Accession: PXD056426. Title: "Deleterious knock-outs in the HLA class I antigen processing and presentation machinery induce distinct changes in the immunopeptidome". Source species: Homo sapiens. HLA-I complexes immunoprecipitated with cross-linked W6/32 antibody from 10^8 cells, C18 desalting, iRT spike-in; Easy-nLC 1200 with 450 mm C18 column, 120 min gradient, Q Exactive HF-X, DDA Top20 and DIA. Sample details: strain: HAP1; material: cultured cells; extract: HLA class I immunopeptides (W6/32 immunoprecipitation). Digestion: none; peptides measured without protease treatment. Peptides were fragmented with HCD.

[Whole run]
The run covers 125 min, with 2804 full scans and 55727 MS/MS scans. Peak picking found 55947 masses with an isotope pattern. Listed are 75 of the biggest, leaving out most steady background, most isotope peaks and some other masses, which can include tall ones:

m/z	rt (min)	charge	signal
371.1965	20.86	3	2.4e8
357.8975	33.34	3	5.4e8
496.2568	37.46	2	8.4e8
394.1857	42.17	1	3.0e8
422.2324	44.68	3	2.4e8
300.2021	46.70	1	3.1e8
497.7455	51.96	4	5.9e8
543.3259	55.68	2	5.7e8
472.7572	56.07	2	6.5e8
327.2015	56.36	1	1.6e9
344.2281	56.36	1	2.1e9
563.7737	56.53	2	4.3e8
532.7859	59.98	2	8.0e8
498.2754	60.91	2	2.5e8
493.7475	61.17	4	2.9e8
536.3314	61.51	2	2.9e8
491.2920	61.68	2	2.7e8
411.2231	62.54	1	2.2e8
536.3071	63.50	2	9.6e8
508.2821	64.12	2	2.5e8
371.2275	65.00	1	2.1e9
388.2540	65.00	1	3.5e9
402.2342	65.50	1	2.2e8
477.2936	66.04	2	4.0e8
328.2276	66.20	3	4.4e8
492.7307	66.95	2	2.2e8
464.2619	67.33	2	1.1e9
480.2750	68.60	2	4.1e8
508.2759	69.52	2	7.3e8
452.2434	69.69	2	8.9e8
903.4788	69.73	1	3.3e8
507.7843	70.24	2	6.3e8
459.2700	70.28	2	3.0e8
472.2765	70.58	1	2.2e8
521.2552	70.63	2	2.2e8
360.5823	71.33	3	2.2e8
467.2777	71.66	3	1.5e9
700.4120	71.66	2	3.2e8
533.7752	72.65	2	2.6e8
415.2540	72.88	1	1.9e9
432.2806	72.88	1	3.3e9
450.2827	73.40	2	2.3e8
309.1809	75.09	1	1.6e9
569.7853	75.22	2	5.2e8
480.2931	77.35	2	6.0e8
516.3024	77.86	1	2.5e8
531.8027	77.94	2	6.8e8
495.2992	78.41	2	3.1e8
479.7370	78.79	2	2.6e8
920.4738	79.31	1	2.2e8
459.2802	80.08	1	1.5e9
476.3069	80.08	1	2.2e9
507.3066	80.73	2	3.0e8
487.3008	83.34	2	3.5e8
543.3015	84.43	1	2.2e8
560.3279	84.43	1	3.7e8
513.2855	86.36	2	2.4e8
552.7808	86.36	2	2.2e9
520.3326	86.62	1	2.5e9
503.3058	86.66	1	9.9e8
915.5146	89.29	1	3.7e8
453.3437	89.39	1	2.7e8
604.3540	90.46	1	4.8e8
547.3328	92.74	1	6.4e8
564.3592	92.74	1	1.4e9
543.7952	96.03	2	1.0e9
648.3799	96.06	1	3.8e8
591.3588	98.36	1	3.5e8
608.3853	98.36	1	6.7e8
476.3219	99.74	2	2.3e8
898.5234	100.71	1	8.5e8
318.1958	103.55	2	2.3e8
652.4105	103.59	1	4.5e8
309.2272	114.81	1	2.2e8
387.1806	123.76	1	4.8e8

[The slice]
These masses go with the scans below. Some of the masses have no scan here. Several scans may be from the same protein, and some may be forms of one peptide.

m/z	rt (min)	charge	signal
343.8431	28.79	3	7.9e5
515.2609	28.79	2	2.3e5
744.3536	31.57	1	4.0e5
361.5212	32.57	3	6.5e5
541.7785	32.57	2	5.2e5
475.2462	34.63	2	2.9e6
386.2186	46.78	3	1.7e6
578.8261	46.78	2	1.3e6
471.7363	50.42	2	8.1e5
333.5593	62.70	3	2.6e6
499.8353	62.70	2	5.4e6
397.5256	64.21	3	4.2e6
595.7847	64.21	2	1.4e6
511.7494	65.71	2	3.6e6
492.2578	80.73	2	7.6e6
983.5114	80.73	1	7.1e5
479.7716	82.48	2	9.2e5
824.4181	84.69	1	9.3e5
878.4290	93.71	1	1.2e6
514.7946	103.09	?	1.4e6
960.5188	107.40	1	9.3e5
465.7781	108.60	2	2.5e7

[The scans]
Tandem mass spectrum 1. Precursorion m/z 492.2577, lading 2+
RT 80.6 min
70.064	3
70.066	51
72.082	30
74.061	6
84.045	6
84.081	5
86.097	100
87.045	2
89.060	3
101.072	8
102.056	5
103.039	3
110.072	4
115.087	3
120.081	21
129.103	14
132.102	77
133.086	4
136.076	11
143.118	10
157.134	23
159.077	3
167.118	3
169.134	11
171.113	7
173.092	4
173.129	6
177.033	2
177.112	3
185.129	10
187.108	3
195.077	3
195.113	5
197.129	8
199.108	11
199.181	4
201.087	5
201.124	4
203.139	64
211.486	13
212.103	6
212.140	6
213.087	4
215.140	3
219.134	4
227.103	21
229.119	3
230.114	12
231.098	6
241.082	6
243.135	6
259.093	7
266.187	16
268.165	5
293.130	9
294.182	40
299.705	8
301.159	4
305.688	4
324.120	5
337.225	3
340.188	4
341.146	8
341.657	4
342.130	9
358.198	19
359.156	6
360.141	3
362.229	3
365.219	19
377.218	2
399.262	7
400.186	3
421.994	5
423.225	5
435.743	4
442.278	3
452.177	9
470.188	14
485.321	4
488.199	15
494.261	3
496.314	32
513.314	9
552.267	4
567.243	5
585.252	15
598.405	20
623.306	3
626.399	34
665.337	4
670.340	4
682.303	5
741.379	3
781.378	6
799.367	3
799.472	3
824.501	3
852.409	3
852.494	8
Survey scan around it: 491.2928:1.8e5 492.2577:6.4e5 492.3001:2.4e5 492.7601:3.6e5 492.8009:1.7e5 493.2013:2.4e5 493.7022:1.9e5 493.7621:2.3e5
Ion assignments:
m/z 70.066: immonium P
m/z 72.082: immonium V
m/z 74.061: immonium T
m/z 84.045: immonium E-H2O
m/z 86.097: immonium L/I
m/z 101.072: immonium Q
m/z 102.056: a1
m/z 132.102: y1
m/z 143.118: internal VA-CO
m/z 167.118: internal PP-CO
m/z 169.134: internal PV-CO
m/z 171.113: internal VA
m/z 185.129: y2-H2O
m/z 195.113: internal PP
m/z 197.129: internal PV
m/z 203.139: y2
m/z 212.103: internal TQ-H2O
m/z 230.114: internal TQ
m/z 231.098: a2
m/z 241.082: b2-H2O
m/z 259.093: b2
m/z 268.165: internal PVA
m/z 294.182: internal PPV
m/z 341.146: internal ETQ-H2O
m/z 342.130: b3-H2O
m/z 359.156: internal ETQ
m/z 360.141: b3
m/z 365.219: internal PPVA
m/z 399.262: y4
m/z 470.188: b4-H2O
m/z 488.199: b4
m/z 496.314: y5
m/z 567.243: b5-H2O
m/z 585.252: b5
m/z 682.303: b6
m/z 781.378: b7
m/z 852.409: b8
Suggested sequence: EETQPPVAL
Chance of being right: 99%
Not ruled out: none close

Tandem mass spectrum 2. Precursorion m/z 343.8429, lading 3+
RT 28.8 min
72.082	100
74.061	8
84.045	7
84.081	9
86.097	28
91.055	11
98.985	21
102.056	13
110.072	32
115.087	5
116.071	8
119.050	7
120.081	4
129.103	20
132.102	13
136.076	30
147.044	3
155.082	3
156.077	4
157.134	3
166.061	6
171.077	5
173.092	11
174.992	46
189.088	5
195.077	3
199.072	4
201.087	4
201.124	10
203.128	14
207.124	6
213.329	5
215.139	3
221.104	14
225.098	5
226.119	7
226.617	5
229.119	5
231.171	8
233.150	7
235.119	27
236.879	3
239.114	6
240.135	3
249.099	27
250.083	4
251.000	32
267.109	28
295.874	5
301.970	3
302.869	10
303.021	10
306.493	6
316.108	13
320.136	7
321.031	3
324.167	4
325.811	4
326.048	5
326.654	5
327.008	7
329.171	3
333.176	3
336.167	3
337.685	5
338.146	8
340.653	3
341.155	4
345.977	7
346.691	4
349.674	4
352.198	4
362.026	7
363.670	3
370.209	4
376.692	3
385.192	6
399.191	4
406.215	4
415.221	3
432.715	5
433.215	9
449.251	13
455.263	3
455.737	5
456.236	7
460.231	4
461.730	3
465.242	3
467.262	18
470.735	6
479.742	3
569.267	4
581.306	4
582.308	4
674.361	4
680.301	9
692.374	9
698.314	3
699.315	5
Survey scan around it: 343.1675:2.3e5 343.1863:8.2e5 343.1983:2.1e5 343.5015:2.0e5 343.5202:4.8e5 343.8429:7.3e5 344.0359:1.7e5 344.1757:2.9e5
Ion assignments:
m/z 74.061: immonium T
m/z 84.045: immonium E-H2O
m/z 86.097: immonium L/I
m/z 102.056: immonium E
m/z 110.072: immonium H
m/z 132.102: y1
m/z 173.092: a2
m/z 201.087: b2
m/z 215.139: y2-H2O
m/z 233.150: y2
m/z 320.136: b3-H2O
m/z 336.167: internal PHT
m/z 337.685: y6-H2O^2
m/z 338.146: b3
m/z 346.691: y6^2
m/z 352.198: y3-H2O
m/z 370.209: y3
m/z 399.191: b7^2
m/z 406.215: y7-H2O^2
m/z 415.221: y7^2
m/z 449.251: y4-H2O
m/z 460.231: internal HPQP
m/z 467.262: y4
m/z 470.735: y8-H2O^2
m/z 479.742: y8^2
m/z 674.361: y6-H2O
m/z 692.374: y6
Suggested sequence: AEHPQPHTL
Chance of being right: 99%
Not ruled out: none close

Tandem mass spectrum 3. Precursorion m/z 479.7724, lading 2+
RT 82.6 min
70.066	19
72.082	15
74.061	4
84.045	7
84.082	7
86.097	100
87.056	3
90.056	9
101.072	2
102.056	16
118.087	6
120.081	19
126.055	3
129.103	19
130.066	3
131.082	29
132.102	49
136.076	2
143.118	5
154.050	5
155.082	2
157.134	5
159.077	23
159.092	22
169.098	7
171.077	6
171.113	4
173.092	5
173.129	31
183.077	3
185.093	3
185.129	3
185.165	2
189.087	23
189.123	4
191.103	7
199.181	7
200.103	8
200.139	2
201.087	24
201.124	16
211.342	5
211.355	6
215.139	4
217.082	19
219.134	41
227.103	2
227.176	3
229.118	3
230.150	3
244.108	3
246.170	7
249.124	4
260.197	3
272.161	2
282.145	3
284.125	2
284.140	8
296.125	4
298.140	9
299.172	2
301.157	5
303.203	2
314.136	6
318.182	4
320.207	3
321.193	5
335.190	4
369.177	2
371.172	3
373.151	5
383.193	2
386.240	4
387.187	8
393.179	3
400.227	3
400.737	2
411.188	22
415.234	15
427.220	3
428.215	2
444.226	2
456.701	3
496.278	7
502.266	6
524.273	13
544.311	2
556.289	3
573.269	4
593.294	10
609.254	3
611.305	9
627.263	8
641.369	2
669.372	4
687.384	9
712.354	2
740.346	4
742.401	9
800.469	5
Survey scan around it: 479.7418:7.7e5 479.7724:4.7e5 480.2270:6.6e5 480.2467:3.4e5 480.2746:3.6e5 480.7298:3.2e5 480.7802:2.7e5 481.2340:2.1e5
Ion assignments:
m/z 70.066: immonium P
m/z 84.082: immonium K-NH3
m/z 86.097: immonium L/I
m/z 131.082: a2
m/z 132.102: y1
m/z 159.077: b2
m/z 159.092: immonium W
m/z 272.161: b3
m/z 318.182: y2
m/z 335.190: y6-H2O^2
m/z 371.172: internal SPW
m/z 386.240: internal LGKS
m/z 400.737: y7^2
m/z 415.234: y3
m/z 502.266: y4
m/z 544.311: b6
m/z 641.369: b7
m/z 669.372: y6-H2O
m/z 687.384: y6
m/z 800.469: y7
Suggested sequence: SALGKSPWL
Chance of being right: 99%
Not ruled out: none close
Likely co-fragmented peptide: SEPPSEISL (2+, m/z 479.74): b2 217.082, y2 219.134, b3 314.136, b4 411.188, b6 627.263, b7 740.346, y7 742.401

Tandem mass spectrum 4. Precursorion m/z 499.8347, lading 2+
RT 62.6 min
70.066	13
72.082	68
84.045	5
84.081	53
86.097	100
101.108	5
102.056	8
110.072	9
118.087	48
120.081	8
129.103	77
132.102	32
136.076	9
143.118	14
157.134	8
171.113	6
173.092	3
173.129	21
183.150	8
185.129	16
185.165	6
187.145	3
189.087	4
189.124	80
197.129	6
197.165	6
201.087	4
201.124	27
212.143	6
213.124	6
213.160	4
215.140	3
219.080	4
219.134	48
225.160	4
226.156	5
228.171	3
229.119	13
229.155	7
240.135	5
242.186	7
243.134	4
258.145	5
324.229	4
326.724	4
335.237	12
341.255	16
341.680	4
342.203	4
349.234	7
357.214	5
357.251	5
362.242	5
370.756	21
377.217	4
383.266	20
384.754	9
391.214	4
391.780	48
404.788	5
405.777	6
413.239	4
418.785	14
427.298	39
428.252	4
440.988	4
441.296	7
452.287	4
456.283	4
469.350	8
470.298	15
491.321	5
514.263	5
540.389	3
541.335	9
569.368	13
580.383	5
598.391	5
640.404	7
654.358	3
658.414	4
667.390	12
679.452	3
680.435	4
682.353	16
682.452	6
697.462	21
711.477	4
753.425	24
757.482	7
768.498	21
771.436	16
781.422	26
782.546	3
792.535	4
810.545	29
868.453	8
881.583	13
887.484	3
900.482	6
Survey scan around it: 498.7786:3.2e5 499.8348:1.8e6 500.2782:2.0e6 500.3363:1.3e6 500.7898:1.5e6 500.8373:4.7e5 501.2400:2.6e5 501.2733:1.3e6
Ion assignments:
m/z 72.082: immonium V
m/z 84.045: immonium E-H2O
m/z 84.081: immonium K-NH3
m/z 86.097: immonium L/I
m/z 101.108: a1
m/z 102.056: immonium E
m/z 118.087: y1
m/z 171.113: y2-H2O
m/z 189.124: y2
m/z 225.160: b2-NH3
m/z 242.186: b2
m/z 324.229: b3-NH3
m/z 341.255: b3
m/z 342.203: internal EVI
m/z 349.234: b6^2
m/z 357.214: internal VKE
m/z 383.266: y4-H2O
m/z 405.777: b7^2
m/z 413.239: internal EVIA
m/z 441.296: b8^2
m/z 456.283: internal VKEV
m/z 469.350: b4
m/z 470.298: internal LVKE
m/z 491.321: precursor-NH3^2
m/z 580.383: b5-H2O
m/z 598.391: b5
m/z 640.404: y6-H2O
m/z 658.414: y6
m/z 679.452: b6-H2O
m/z 680.435: b6-NH3
m/z 697.462: b6
m/z 757.482: y7
m/z 782.546: a7
m/z 792.535: b7-H2O
m/z 810.545: b7
m/z 881.583: b8
Suggested sequence: KLVKEVIAV
Chance of being right: 99%
Not ruled out: none close

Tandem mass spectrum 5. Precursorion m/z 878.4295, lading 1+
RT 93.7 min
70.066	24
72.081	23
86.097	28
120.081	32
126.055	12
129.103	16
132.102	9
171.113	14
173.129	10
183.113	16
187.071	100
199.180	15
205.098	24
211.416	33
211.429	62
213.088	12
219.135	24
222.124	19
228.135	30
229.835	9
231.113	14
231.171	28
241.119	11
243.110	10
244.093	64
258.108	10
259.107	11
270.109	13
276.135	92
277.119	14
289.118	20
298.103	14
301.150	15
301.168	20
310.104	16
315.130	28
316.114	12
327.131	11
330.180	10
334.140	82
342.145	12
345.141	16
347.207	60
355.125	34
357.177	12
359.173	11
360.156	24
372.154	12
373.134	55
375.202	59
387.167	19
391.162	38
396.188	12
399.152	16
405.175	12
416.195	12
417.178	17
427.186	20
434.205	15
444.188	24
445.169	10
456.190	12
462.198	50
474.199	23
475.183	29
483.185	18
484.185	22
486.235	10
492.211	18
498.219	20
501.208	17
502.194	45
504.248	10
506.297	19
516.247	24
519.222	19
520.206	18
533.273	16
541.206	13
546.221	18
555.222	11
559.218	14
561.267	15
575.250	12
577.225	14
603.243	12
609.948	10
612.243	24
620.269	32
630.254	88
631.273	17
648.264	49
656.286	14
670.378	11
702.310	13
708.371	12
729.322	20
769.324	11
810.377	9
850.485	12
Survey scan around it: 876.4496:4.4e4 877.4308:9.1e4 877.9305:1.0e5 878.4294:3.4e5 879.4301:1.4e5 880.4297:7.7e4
Ion assignments:
m/z 72.081: immonium V
m/z 86.097: immonium L/I
m/z 120.081: immonium F
m/z 132.102: y1
m/z 187.071: b2
m/z 228.135: internal GAV
m/z 231.171: y2
m/z 244.093: b3
m/z 276.135: internal FGA
m/z 298.103: internal EGE-H2O
m/z 316.114: internal EGE
m/z 334.140: internal GEF
m/z 345.141: a4
m/z 355.125: b4-H2O
m/z 373.134: b4
m/z 375.202: internal FGAV
m/z 391.162: internal GEFG
m/z 405.175: internal EFGA
m/z 492.211: a5
m/z 502.194: b5-H2O
m/z 506.297: y5
m/z 520.206: b5
m/z 559.218: b6-H2O
m/z 577.225: b6
m/z 620.269: a7
m/z 630.254: b7-H2O
m/z 648.264: b7
m/z 729.322: b8-H2O
Suggested sequence: GEGEFGAVL
Chance of being right: 98%
Not ruled out: none close

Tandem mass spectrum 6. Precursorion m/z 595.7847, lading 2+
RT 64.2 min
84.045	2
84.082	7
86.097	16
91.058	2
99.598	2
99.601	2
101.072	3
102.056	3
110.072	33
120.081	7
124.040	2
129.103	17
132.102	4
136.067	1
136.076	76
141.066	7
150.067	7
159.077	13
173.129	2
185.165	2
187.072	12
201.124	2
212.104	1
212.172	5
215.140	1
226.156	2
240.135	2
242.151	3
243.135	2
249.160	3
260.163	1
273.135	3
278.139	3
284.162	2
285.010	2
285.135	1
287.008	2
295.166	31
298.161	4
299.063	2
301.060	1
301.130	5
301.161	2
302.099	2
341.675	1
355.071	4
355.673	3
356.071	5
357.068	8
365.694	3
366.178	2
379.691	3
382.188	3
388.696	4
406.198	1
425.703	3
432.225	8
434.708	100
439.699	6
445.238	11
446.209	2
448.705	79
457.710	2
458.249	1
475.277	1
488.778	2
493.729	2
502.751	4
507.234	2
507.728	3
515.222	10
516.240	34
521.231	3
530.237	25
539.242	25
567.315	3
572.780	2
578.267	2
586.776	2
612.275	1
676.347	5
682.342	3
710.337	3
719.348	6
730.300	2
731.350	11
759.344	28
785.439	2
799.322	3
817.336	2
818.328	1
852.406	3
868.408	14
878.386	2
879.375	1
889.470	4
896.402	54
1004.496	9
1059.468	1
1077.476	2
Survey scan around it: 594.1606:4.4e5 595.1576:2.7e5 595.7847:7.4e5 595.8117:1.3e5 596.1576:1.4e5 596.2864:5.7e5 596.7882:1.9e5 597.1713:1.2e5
Ion assignments:
m/z 84.045: immonium E-H2O
m/z 86.097: immonium L/I
m/z 102.056: immonium E
m/z 110.072: immonium H
m/z 120.081: immonium F
m/z 132.102: y1
m/z 136.076: immonium Y
m/z 159.077: a2
m/z 187.072: b2
m/z 273.135: internal HY-CO
m/z 285.135: internal FH
m/z 295.166: y2
m/z 301.130: internal HY
m/z 302.099: b3
m/z 382.188: internal PFH
m/z 432.225: y3
m/z 439.699: b8-H2O^2
m/z 445.238: y7^2
m/z 448.705: b8^2
m/z 458.249: internal GRPF
m/z 502.751: y8^2
m/z 515.222: b5
m/z 521.231: b9-H2O^2
m/z 530.237: b9^2
m/z 586.776: precursor-H2O^2
m/z 612.275: b6
m/z 676.347: y5
m/z 731.350: a7
m/z 759.344: b7
m/z 868.408: a8
m/z 878.386: b8-H2O
m/z 879.375: b8-NH3
m/z 889.470: y7
m/z 896.402: b8
m/z 1004.496: y8
m/z 1059.468: b9
Suggested sequence: GEDGRPFHYL
Chance of being right: 99%
Not ruled out: none close

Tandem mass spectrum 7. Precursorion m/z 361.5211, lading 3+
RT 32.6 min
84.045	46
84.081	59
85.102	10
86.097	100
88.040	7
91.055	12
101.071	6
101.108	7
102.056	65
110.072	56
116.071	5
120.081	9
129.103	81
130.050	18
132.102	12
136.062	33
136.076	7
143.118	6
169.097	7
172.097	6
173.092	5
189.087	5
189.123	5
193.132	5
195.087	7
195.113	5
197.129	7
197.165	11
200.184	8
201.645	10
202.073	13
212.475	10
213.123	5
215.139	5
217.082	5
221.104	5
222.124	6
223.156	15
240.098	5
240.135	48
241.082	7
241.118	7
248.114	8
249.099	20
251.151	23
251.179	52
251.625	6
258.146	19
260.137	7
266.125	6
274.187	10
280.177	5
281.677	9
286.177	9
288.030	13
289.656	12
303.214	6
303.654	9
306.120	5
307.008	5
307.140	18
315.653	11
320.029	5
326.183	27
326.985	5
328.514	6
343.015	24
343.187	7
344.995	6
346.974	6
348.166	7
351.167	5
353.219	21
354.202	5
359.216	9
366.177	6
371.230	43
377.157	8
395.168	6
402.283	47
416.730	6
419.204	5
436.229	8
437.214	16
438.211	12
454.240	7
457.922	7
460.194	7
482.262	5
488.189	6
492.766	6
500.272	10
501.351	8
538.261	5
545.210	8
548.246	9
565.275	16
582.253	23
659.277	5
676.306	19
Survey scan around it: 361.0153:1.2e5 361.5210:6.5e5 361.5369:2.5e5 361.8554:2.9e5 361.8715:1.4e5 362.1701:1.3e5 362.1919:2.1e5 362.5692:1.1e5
Ion assignments:
m/z 84.045: immonium E-H2O
m/z 84.081: immonium K-NH3
m/z 86.097: immonium L/I
m/z 101.071: immonium Q
m/z 101.108: a1
m/z 102.056: immonium E
m/z 110.072: immonium H
m/z 132.102: y1
m/z 189.123: y2
m/z 240.135: b2-H2O
m/z 241.118: b2-NH3
m/z 258.146: b2
m/z 326.183: y3
m/z 353.219: b3-H2O
m/z 354.202: b3-NH3
m/z 371.230: b3
m/z 377.157: internal EQH-H2O
m/z 395.168: internal EQH
m/z 436.229: y4-H2O
m/z 437.214: y4-NH3
m/z 454.240: y4
m/z 482.262: b4-H2O
m/z 500.272: b4
m/z 565.275: y5-H2O
Suggested sequence: KELEEQHGI
Chance of being right: 99%
Not ruled out: none close
Likely co-fragmented peptide: HLDTDVKRV (3+, m/z 361.54): b2 251.151, y2 274.187, b3 366.177, y3 402.283, y4 501.351, b5 582.253

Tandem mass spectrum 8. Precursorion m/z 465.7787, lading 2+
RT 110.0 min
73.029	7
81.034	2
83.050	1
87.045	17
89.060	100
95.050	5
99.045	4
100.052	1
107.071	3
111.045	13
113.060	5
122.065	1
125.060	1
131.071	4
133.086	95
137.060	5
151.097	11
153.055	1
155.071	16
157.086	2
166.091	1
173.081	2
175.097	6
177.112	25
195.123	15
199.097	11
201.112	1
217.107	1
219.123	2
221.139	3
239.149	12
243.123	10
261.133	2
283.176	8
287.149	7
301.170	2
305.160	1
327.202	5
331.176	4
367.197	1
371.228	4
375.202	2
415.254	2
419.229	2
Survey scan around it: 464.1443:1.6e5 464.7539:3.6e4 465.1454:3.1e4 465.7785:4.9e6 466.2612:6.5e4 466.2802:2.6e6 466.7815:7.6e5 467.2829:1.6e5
Ion assignments: no assignments
Suggested sequence: no confident match

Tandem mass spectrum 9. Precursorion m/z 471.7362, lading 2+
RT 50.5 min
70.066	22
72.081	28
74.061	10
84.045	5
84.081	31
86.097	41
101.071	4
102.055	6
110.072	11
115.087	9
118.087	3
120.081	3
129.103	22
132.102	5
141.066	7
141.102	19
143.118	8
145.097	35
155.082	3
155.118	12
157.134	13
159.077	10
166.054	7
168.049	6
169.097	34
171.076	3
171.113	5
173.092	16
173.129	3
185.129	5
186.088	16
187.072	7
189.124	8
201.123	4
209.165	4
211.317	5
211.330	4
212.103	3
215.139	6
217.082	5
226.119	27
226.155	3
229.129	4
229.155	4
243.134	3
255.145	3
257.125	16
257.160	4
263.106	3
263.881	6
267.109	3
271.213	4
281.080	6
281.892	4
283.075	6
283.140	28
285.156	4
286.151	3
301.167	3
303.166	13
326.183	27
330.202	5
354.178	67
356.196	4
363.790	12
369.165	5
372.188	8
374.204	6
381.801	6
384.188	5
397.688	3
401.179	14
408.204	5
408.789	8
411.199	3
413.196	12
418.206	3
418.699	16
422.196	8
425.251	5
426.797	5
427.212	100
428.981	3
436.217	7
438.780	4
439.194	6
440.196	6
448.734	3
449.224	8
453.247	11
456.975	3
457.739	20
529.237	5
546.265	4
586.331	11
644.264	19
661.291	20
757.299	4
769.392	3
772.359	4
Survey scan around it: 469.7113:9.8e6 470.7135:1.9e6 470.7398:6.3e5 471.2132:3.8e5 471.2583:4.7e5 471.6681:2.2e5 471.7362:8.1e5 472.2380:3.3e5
Ion assignments: no assignments
Suggested sequence: unidentified

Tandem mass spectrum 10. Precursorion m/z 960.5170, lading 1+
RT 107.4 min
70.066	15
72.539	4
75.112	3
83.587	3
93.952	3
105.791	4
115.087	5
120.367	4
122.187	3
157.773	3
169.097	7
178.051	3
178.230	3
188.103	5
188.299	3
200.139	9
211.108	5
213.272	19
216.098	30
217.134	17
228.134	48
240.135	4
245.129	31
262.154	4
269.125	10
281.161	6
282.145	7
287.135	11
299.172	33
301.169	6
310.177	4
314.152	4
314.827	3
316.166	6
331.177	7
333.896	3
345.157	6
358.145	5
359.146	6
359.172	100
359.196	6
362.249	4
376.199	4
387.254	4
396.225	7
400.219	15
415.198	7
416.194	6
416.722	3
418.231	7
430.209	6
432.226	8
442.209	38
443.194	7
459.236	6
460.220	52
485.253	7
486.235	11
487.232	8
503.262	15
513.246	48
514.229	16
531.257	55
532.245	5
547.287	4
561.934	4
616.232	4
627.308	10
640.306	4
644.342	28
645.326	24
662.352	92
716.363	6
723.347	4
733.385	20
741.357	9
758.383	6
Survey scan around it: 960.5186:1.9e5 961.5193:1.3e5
Ion assignments:
m/z 70.066: immonium P
m/z 200.139: a2
m/z 228.134: b2
m/z 269.125: internal NTA-H2O
m/z 287.135: internal NTA
m/z 299.172: b3
m/z 316.166: internal APF
m/z 359.172: internal PFN
m/z 396.225: b4
m/z 400.219: y4-H2O
m/z 418.231: y4
m/z 430.209: internal APFN
m/z 460.220: internal PFNT
m/z 531.257: internal PFNTA
m/z 547.287: y5-H2O
m/z 640.306: b6-NH3
m/z 644.342: y6-H2O
m/z 645.326: y6-NH3
m/z 662.352: y6
m/z 716.363: y7-NH3
m/z 733.385: y7
m/z 741.357: b7-NH3
m/z 758.383: b7
Suggested sequence: NLAPFNTAL
Chance of being right: 98%
Not ruled out: none close

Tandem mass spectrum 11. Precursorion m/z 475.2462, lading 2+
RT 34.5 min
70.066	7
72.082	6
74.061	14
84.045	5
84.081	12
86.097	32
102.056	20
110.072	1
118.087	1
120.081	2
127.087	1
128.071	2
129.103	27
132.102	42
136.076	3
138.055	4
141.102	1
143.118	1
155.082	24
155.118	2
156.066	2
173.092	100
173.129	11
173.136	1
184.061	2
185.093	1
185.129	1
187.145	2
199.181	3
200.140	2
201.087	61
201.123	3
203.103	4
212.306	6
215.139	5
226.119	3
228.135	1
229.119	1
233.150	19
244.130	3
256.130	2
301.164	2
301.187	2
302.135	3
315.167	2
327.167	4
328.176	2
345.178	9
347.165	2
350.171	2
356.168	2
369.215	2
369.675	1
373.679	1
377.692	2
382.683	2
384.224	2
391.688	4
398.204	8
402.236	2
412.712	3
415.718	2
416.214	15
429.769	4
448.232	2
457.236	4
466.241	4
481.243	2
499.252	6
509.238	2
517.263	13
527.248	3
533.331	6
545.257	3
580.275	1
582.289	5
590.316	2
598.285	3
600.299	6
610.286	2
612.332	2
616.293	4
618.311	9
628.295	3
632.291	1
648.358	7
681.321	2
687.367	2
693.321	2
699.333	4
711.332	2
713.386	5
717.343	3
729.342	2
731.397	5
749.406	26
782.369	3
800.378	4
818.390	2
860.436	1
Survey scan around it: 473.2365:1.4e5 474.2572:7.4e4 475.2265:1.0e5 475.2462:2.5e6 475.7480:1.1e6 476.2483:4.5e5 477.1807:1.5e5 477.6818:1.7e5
Ion assignments:
m/z 74.061: immonium T
m/z 84.045: immonium E-H2O
m/z 84.081: immonium K-NH3
m/z 86.097: immonium L/I
m/z 102.056: immonium E
m/z 132.102: y1
m/z 173.092: a2
m/z 185.093: internal TT-H2O
m/z 200.140: internal KA
m/z 201.087: b2
m/z 203.103: internal TT
m/z 215.139: y2-H2O
m/z 233.150: y2
m/z 244.130: internal DK
m/z 301.187: internal KAT
m/z 302.135: b3
m/z 315.167: internal DKA
m/z 327.167: internal TDK-H2O
m/z 345.178: internal TDK
m/z 350.171: b7-H2O^2
m/z 402.236: internal KATT
m/z 416.214: internal TDKA
m/z 466.241: precursor-H2O^2
m/z 517.263: a5
m/z 527.248: b5-H2O
m/z 533.331: y5
m/z 545.257: b5
m/z 598.285: b6-H2O
m/z 616.293: b6
m/z 648.358: y6
m/z 699.333: b7-H2O
m/z 717.343: b7
m/z 731.397: y7-H2O
m/z 749.406: y7
m/z 800.378: b8-H2O
m/z 818.390: b8
m/z 860.436: y8-H2O
Suggested sequence: AETDKATTL
Chance of being right: 99%
Not ruled out: none close

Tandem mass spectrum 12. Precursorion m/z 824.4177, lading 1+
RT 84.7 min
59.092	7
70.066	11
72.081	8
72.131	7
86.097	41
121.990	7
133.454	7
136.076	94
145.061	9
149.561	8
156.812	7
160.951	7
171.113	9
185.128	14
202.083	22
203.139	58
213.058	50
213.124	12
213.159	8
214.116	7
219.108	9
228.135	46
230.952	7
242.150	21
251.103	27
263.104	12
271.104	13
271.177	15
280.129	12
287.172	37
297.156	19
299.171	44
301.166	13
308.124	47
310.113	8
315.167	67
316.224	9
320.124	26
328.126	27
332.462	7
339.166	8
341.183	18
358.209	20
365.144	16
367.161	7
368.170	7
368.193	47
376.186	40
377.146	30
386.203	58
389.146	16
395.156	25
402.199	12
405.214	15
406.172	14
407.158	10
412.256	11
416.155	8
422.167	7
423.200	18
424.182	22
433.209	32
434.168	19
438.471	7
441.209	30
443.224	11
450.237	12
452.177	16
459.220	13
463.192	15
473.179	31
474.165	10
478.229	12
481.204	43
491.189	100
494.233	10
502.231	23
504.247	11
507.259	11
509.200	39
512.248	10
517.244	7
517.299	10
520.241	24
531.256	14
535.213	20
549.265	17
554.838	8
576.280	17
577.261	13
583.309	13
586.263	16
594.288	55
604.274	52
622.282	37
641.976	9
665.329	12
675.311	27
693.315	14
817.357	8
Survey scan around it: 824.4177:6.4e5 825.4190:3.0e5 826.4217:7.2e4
Ion assignments:
m/z 86.097: immonium L/I
m/z 136.076: immonium Y
m/z 145.061: b2
m/z 185.128: y2-H2O
m/z 202.083: internal SGG
m/z 203.139: y2
m/z 228.135: internal GGL
m/z 242.150: internal GLA
m/z 280.129: a3
m/z 299.171: internal GGLA
m/z 308.124: b3
m/z 315.167: internal SGGL
m/z 316.224: y3
m/z 365.144: internal GYSG
m/z 367.161: a4
m/z 377.146: b4-H2O
m/z 395.156: b4
m/z 424.182: a5
m/z 434.168: b5-H2O
m/z 452.177: b5
m/z 481.204: a6
m/z 491.189: b6-H2O
m/z 509.200: b6
m/z 517.299: y6
m/z 594.288: a7
m/z 604.274: b7-H2O
m/z 622.282: b7
m/z 665.329: a8
m/z 675.311: b8-H2O
m/z 693.315: b8
Suggested sequence: SGYSGGLAL
Chance of being right: 99%
Not ruled out: none close

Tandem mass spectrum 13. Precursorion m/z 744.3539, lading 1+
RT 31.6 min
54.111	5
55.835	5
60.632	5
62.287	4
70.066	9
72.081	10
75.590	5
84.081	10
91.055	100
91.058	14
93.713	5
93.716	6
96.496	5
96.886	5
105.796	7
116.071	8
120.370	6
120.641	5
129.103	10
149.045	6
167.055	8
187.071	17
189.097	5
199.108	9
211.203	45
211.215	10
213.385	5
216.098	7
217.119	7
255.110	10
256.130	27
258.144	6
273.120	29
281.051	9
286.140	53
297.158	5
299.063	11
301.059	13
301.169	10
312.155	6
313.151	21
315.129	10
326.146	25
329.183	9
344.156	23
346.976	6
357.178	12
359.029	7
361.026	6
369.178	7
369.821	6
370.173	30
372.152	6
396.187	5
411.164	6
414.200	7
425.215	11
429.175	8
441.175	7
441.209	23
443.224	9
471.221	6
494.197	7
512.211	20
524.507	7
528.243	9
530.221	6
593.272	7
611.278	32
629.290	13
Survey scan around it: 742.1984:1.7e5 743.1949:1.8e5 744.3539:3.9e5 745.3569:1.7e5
Ion assignments:
m/z 70.066: immonium P
m/z 72.081: immonium V
m/z 116.071: y1
m/z 187.071: b2
m/z 199.108: y2-H2O
m/z 216.098: internal GGT
m/z 217.119: y2
m/z 256.130: y3-H2O
m/z 258.144: a3
m/z 273.120: internal GGGT
m/z 286.140: b3
m/z 313.151: y4-H2O
m/z 329.183: a4
m/z 357.178: b4
m/z 370.173: y5-H2O
m/z 396.187: b5-H2O
m/z 414.200: b5
m/z 441.209: y6-H2O
m/z 443.224: a6
m/z 471.221: b6
m/z 528.243: b7
m/z 611.278: b8-H2O
m/z 629.290: b8
Suggested sequence: GEVAGGGTP
Chance of being right: 99%
Not ruled out: none close

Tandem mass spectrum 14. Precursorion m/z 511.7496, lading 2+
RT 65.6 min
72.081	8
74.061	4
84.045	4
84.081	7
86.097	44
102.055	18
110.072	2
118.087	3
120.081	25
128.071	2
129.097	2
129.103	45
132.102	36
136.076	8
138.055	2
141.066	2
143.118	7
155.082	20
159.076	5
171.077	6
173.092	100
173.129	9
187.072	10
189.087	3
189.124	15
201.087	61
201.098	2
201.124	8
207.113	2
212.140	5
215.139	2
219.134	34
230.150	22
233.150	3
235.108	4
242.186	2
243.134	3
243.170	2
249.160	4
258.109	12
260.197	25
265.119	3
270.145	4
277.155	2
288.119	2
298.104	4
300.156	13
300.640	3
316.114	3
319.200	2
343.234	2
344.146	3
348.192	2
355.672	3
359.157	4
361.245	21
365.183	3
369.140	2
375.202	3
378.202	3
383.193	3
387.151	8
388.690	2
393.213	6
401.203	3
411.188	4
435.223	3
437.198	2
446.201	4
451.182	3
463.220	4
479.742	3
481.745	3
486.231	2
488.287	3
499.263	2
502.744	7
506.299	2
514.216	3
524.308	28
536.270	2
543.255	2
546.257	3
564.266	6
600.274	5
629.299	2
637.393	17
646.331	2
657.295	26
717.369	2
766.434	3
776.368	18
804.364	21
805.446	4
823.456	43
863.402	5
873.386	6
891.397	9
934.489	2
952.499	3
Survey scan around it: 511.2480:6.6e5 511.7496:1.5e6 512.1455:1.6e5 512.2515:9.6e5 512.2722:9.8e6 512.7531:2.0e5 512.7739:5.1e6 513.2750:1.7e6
Ion assignments:
m/z 84.045: immonium E-H2O
m/z 86.097: immonium L/I
m/z 102.055: immonium E
m/z 120.081: immonium F
m/z 132.102: y1
m/z 201.124: y2-H2O
m/z 219.134: y2
m/z 300.640: b6^2
m/z 348.192: y3-H2O
m/z 437.198: b9-H2O^2
m/z 446.201: b9^2
m/z 486.231: b4
m/z 502.744: precursor-H2O^2
m/z 543.255: b5
m/z 600.274: b6
m/z 629.299: a7
m/z 657.295: b7
m/z 776.368: a8
m/z 804.364: b8
m/z 863.402: a9
m/z 873.386: b9-H2O
m/z 891.397: b9
Suggested sequence: REEAGGGFSL
Chance of being right: 99%
Not ruled out: none close
Likely co-fragmented peptide: AEGEIYTKL (2+, m/z 512.27): b2 201.087, b3 258.109, y2 260.197, y3 361.245, b4 387.151, y4 524.308, y5 637.393, y6 766.434, y7 823.456, y8 952.499

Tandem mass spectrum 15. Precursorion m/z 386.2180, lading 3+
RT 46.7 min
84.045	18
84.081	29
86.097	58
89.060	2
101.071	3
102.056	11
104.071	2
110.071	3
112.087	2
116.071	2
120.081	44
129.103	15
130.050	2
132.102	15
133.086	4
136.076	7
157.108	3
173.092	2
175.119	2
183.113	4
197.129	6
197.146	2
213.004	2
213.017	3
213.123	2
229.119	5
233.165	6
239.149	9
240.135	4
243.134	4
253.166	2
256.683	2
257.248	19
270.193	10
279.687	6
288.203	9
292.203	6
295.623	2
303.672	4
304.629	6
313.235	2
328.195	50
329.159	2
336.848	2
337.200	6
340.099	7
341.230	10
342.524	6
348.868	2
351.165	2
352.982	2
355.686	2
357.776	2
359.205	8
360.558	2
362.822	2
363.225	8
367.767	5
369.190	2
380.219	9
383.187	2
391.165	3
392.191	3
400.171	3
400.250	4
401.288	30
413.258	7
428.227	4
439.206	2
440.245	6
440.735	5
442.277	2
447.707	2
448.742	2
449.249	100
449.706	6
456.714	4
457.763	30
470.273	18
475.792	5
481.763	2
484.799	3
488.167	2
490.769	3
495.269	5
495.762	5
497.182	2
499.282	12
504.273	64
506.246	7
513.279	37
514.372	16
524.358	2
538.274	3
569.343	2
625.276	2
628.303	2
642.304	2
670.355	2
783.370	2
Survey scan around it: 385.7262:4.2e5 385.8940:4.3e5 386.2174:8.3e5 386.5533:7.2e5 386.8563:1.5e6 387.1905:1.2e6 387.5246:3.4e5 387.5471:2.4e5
Ion assignments:
m/z 84.045: immonium E-H2O
m/z 86.097: immonium L/I
m/z 101.071: immonium Q
m/z 102.056: immonium E
m/z 112.087: immonium R-NH3
m/z 132.102: y1
m/z 243.134: y2-NH3
m/z 253.166: b2-NH3
m/z 270.193: b2
m/z 313.235: a3
m/z 329.159: internal RGD
m/z 341.230: b3
m/z 363.225: b6^2
m/z 380.219: precursor-H2O^3
m/z 428.227: internal VRGD
m/z 440.245: b8-H2O^2
m/z 440.735: b8-NH3^2
m/z 442.277: a4
m/z 449.249: b8^2
m/z 470.273: b4
m/z 504.273: b9-H2O^2
m/z 513.279: b9^2
m/z 569.343: b5
m/z 670.355: y6-NH3
Suggested sequence: RLAEVRGDQL
Chance of being right: 90%
Not ruled out: none close

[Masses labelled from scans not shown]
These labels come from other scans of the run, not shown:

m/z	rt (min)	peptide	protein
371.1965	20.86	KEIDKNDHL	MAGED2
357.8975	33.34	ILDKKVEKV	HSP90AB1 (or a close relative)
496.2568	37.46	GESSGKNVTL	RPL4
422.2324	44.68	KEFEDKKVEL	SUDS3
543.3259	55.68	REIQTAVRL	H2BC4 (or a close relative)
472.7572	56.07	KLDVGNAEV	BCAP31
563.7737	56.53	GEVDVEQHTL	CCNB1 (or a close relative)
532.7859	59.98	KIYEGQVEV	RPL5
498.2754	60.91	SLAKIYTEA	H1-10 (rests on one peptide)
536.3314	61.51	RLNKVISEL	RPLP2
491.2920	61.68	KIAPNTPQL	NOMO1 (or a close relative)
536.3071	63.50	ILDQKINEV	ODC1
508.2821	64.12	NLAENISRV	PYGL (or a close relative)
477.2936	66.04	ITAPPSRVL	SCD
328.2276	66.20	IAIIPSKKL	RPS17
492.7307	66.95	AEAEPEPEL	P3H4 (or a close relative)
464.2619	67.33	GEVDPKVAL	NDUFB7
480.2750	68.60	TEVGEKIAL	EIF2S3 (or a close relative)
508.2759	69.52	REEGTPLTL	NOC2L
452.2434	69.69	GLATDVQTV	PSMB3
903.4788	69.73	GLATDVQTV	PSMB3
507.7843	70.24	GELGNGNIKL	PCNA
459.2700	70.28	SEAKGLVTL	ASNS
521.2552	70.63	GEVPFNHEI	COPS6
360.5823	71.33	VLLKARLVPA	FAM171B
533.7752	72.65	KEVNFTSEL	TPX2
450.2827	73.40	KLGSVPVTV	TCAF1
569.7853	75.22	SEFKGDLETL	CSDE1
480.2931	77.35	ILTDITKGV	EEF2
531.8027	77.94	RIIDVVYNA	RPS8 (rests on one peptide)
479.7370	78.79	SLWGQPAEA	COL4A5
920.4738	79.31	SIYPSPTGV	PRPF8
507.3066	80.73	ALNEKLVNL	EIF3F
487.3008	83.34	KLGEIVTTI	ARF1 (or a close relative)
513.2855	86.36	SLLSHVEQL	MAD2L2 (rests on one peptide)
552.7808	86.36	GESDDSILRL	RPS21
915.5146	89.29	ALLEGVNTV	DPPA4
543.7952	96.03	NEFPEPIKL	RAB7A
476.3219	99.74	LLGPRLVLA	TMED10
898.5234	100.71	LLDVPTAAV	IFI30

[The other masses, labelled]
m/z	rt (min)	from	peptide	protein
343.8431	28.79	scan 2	AEHPQPHTL	LAMA5
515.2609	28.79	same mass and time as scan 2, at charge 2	AEHPQPHTL	LAMA5
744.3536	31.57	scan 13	GEVAGGGTP	FEM1A
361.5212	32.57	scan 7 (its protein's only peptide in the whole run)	KELEEQHGI	TALDO1 (rests on one peptide)
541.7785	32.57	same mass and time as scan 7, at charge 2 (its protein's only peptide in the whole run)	KELEEQHGI	TALDO1 (rests on one peptide)
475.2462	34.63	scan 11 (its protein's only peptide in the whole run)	AETDKATTL	TCFL5 (rests on one peptide)
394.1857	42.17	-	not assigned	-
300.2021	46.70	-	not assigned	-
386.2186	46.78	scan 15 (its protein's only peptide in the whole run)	RLAEVRGDQL	LRFN1 (rests on one peptide)
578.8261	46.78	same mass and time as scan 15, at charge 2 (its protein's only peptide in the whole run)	RLAEVRGDQL	LRFN1 (rests on one peptide)
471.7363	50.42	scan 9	not assigned	-
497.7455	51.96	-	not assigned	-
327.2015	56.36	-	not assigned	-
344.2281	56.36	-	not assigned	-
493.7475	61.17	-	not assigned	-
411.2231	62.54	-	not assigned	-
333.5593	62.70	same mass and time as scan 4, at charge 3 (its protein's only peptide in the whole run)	KLVKEVIAV	ETFB (rests on one peptide)
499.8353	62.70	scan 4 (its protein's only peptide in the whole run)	KLVKEVIAV	ETFB (rests on one peptide)
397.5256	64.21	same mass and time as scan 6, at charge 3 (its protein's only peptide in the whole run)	GEDGRPFHYL	MRPS9 (rests on one peptide)
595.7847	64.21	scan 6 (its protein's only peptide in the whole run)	GEDGRPFHYL	MRPS9 (rests on one peptide)
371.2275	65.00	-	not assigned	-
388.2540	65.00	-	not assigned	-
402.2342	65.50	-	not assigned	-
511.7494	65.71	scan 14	REEAGGGFSL	LAMA5
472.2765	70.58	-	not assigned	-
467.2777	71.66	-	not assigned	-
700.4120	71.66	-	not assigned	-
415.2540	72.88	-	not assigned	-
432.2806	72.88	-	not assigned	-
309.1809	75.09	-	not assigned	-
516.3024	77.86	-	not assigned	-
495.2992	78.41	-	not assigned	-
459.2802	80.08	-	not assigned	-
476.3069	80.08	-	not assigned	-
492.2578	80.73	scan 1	EETQPPVAL	SERBP1
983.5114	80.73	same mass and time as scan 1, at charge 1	EETQPPVAL	SERBP1
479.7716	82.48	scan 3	SALGKSPWL	AIMP2
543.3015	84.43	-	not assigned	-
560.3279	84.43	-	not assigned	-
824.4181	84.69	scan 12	SGYSGGLAL	GAK
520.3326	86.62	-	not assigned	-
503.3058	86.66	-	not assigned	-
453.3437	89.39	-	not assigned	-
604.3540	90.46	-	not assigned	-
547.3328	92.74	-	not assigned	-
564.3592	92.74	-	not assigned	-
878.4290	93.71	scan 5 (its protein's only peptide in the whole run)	GEGEFGAVL	MATK (rests on one peptide)
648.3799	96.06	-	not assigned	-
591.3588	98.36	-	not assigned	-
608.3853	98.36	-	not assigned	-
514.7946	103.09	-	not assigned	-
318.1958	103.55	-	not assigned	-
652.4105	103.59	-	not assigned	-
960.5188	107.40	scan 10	NLAPFNTAL	AIMP2
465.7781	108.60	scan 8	probably a PEG-type polymer or detergent, in a series 44.026 Da apart in neutral mass	-
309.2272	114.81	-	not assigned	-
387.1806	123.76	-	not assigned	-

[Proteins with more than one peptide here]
- Scans 2 and 14: 2 peptides of Laminin subunit alpha-5 (LAMA5, O15230). These scans cover residues 36-45 and 3459-3467 of its 3695 residues.
- Scans 3 and 10: 2 peptides of Aminoacyl tRNA synthase complex-interacting multifunctional protein 2 (AIMP2, Q13155). These scans cover residues 261-269 and 308-316 of its 320 residues.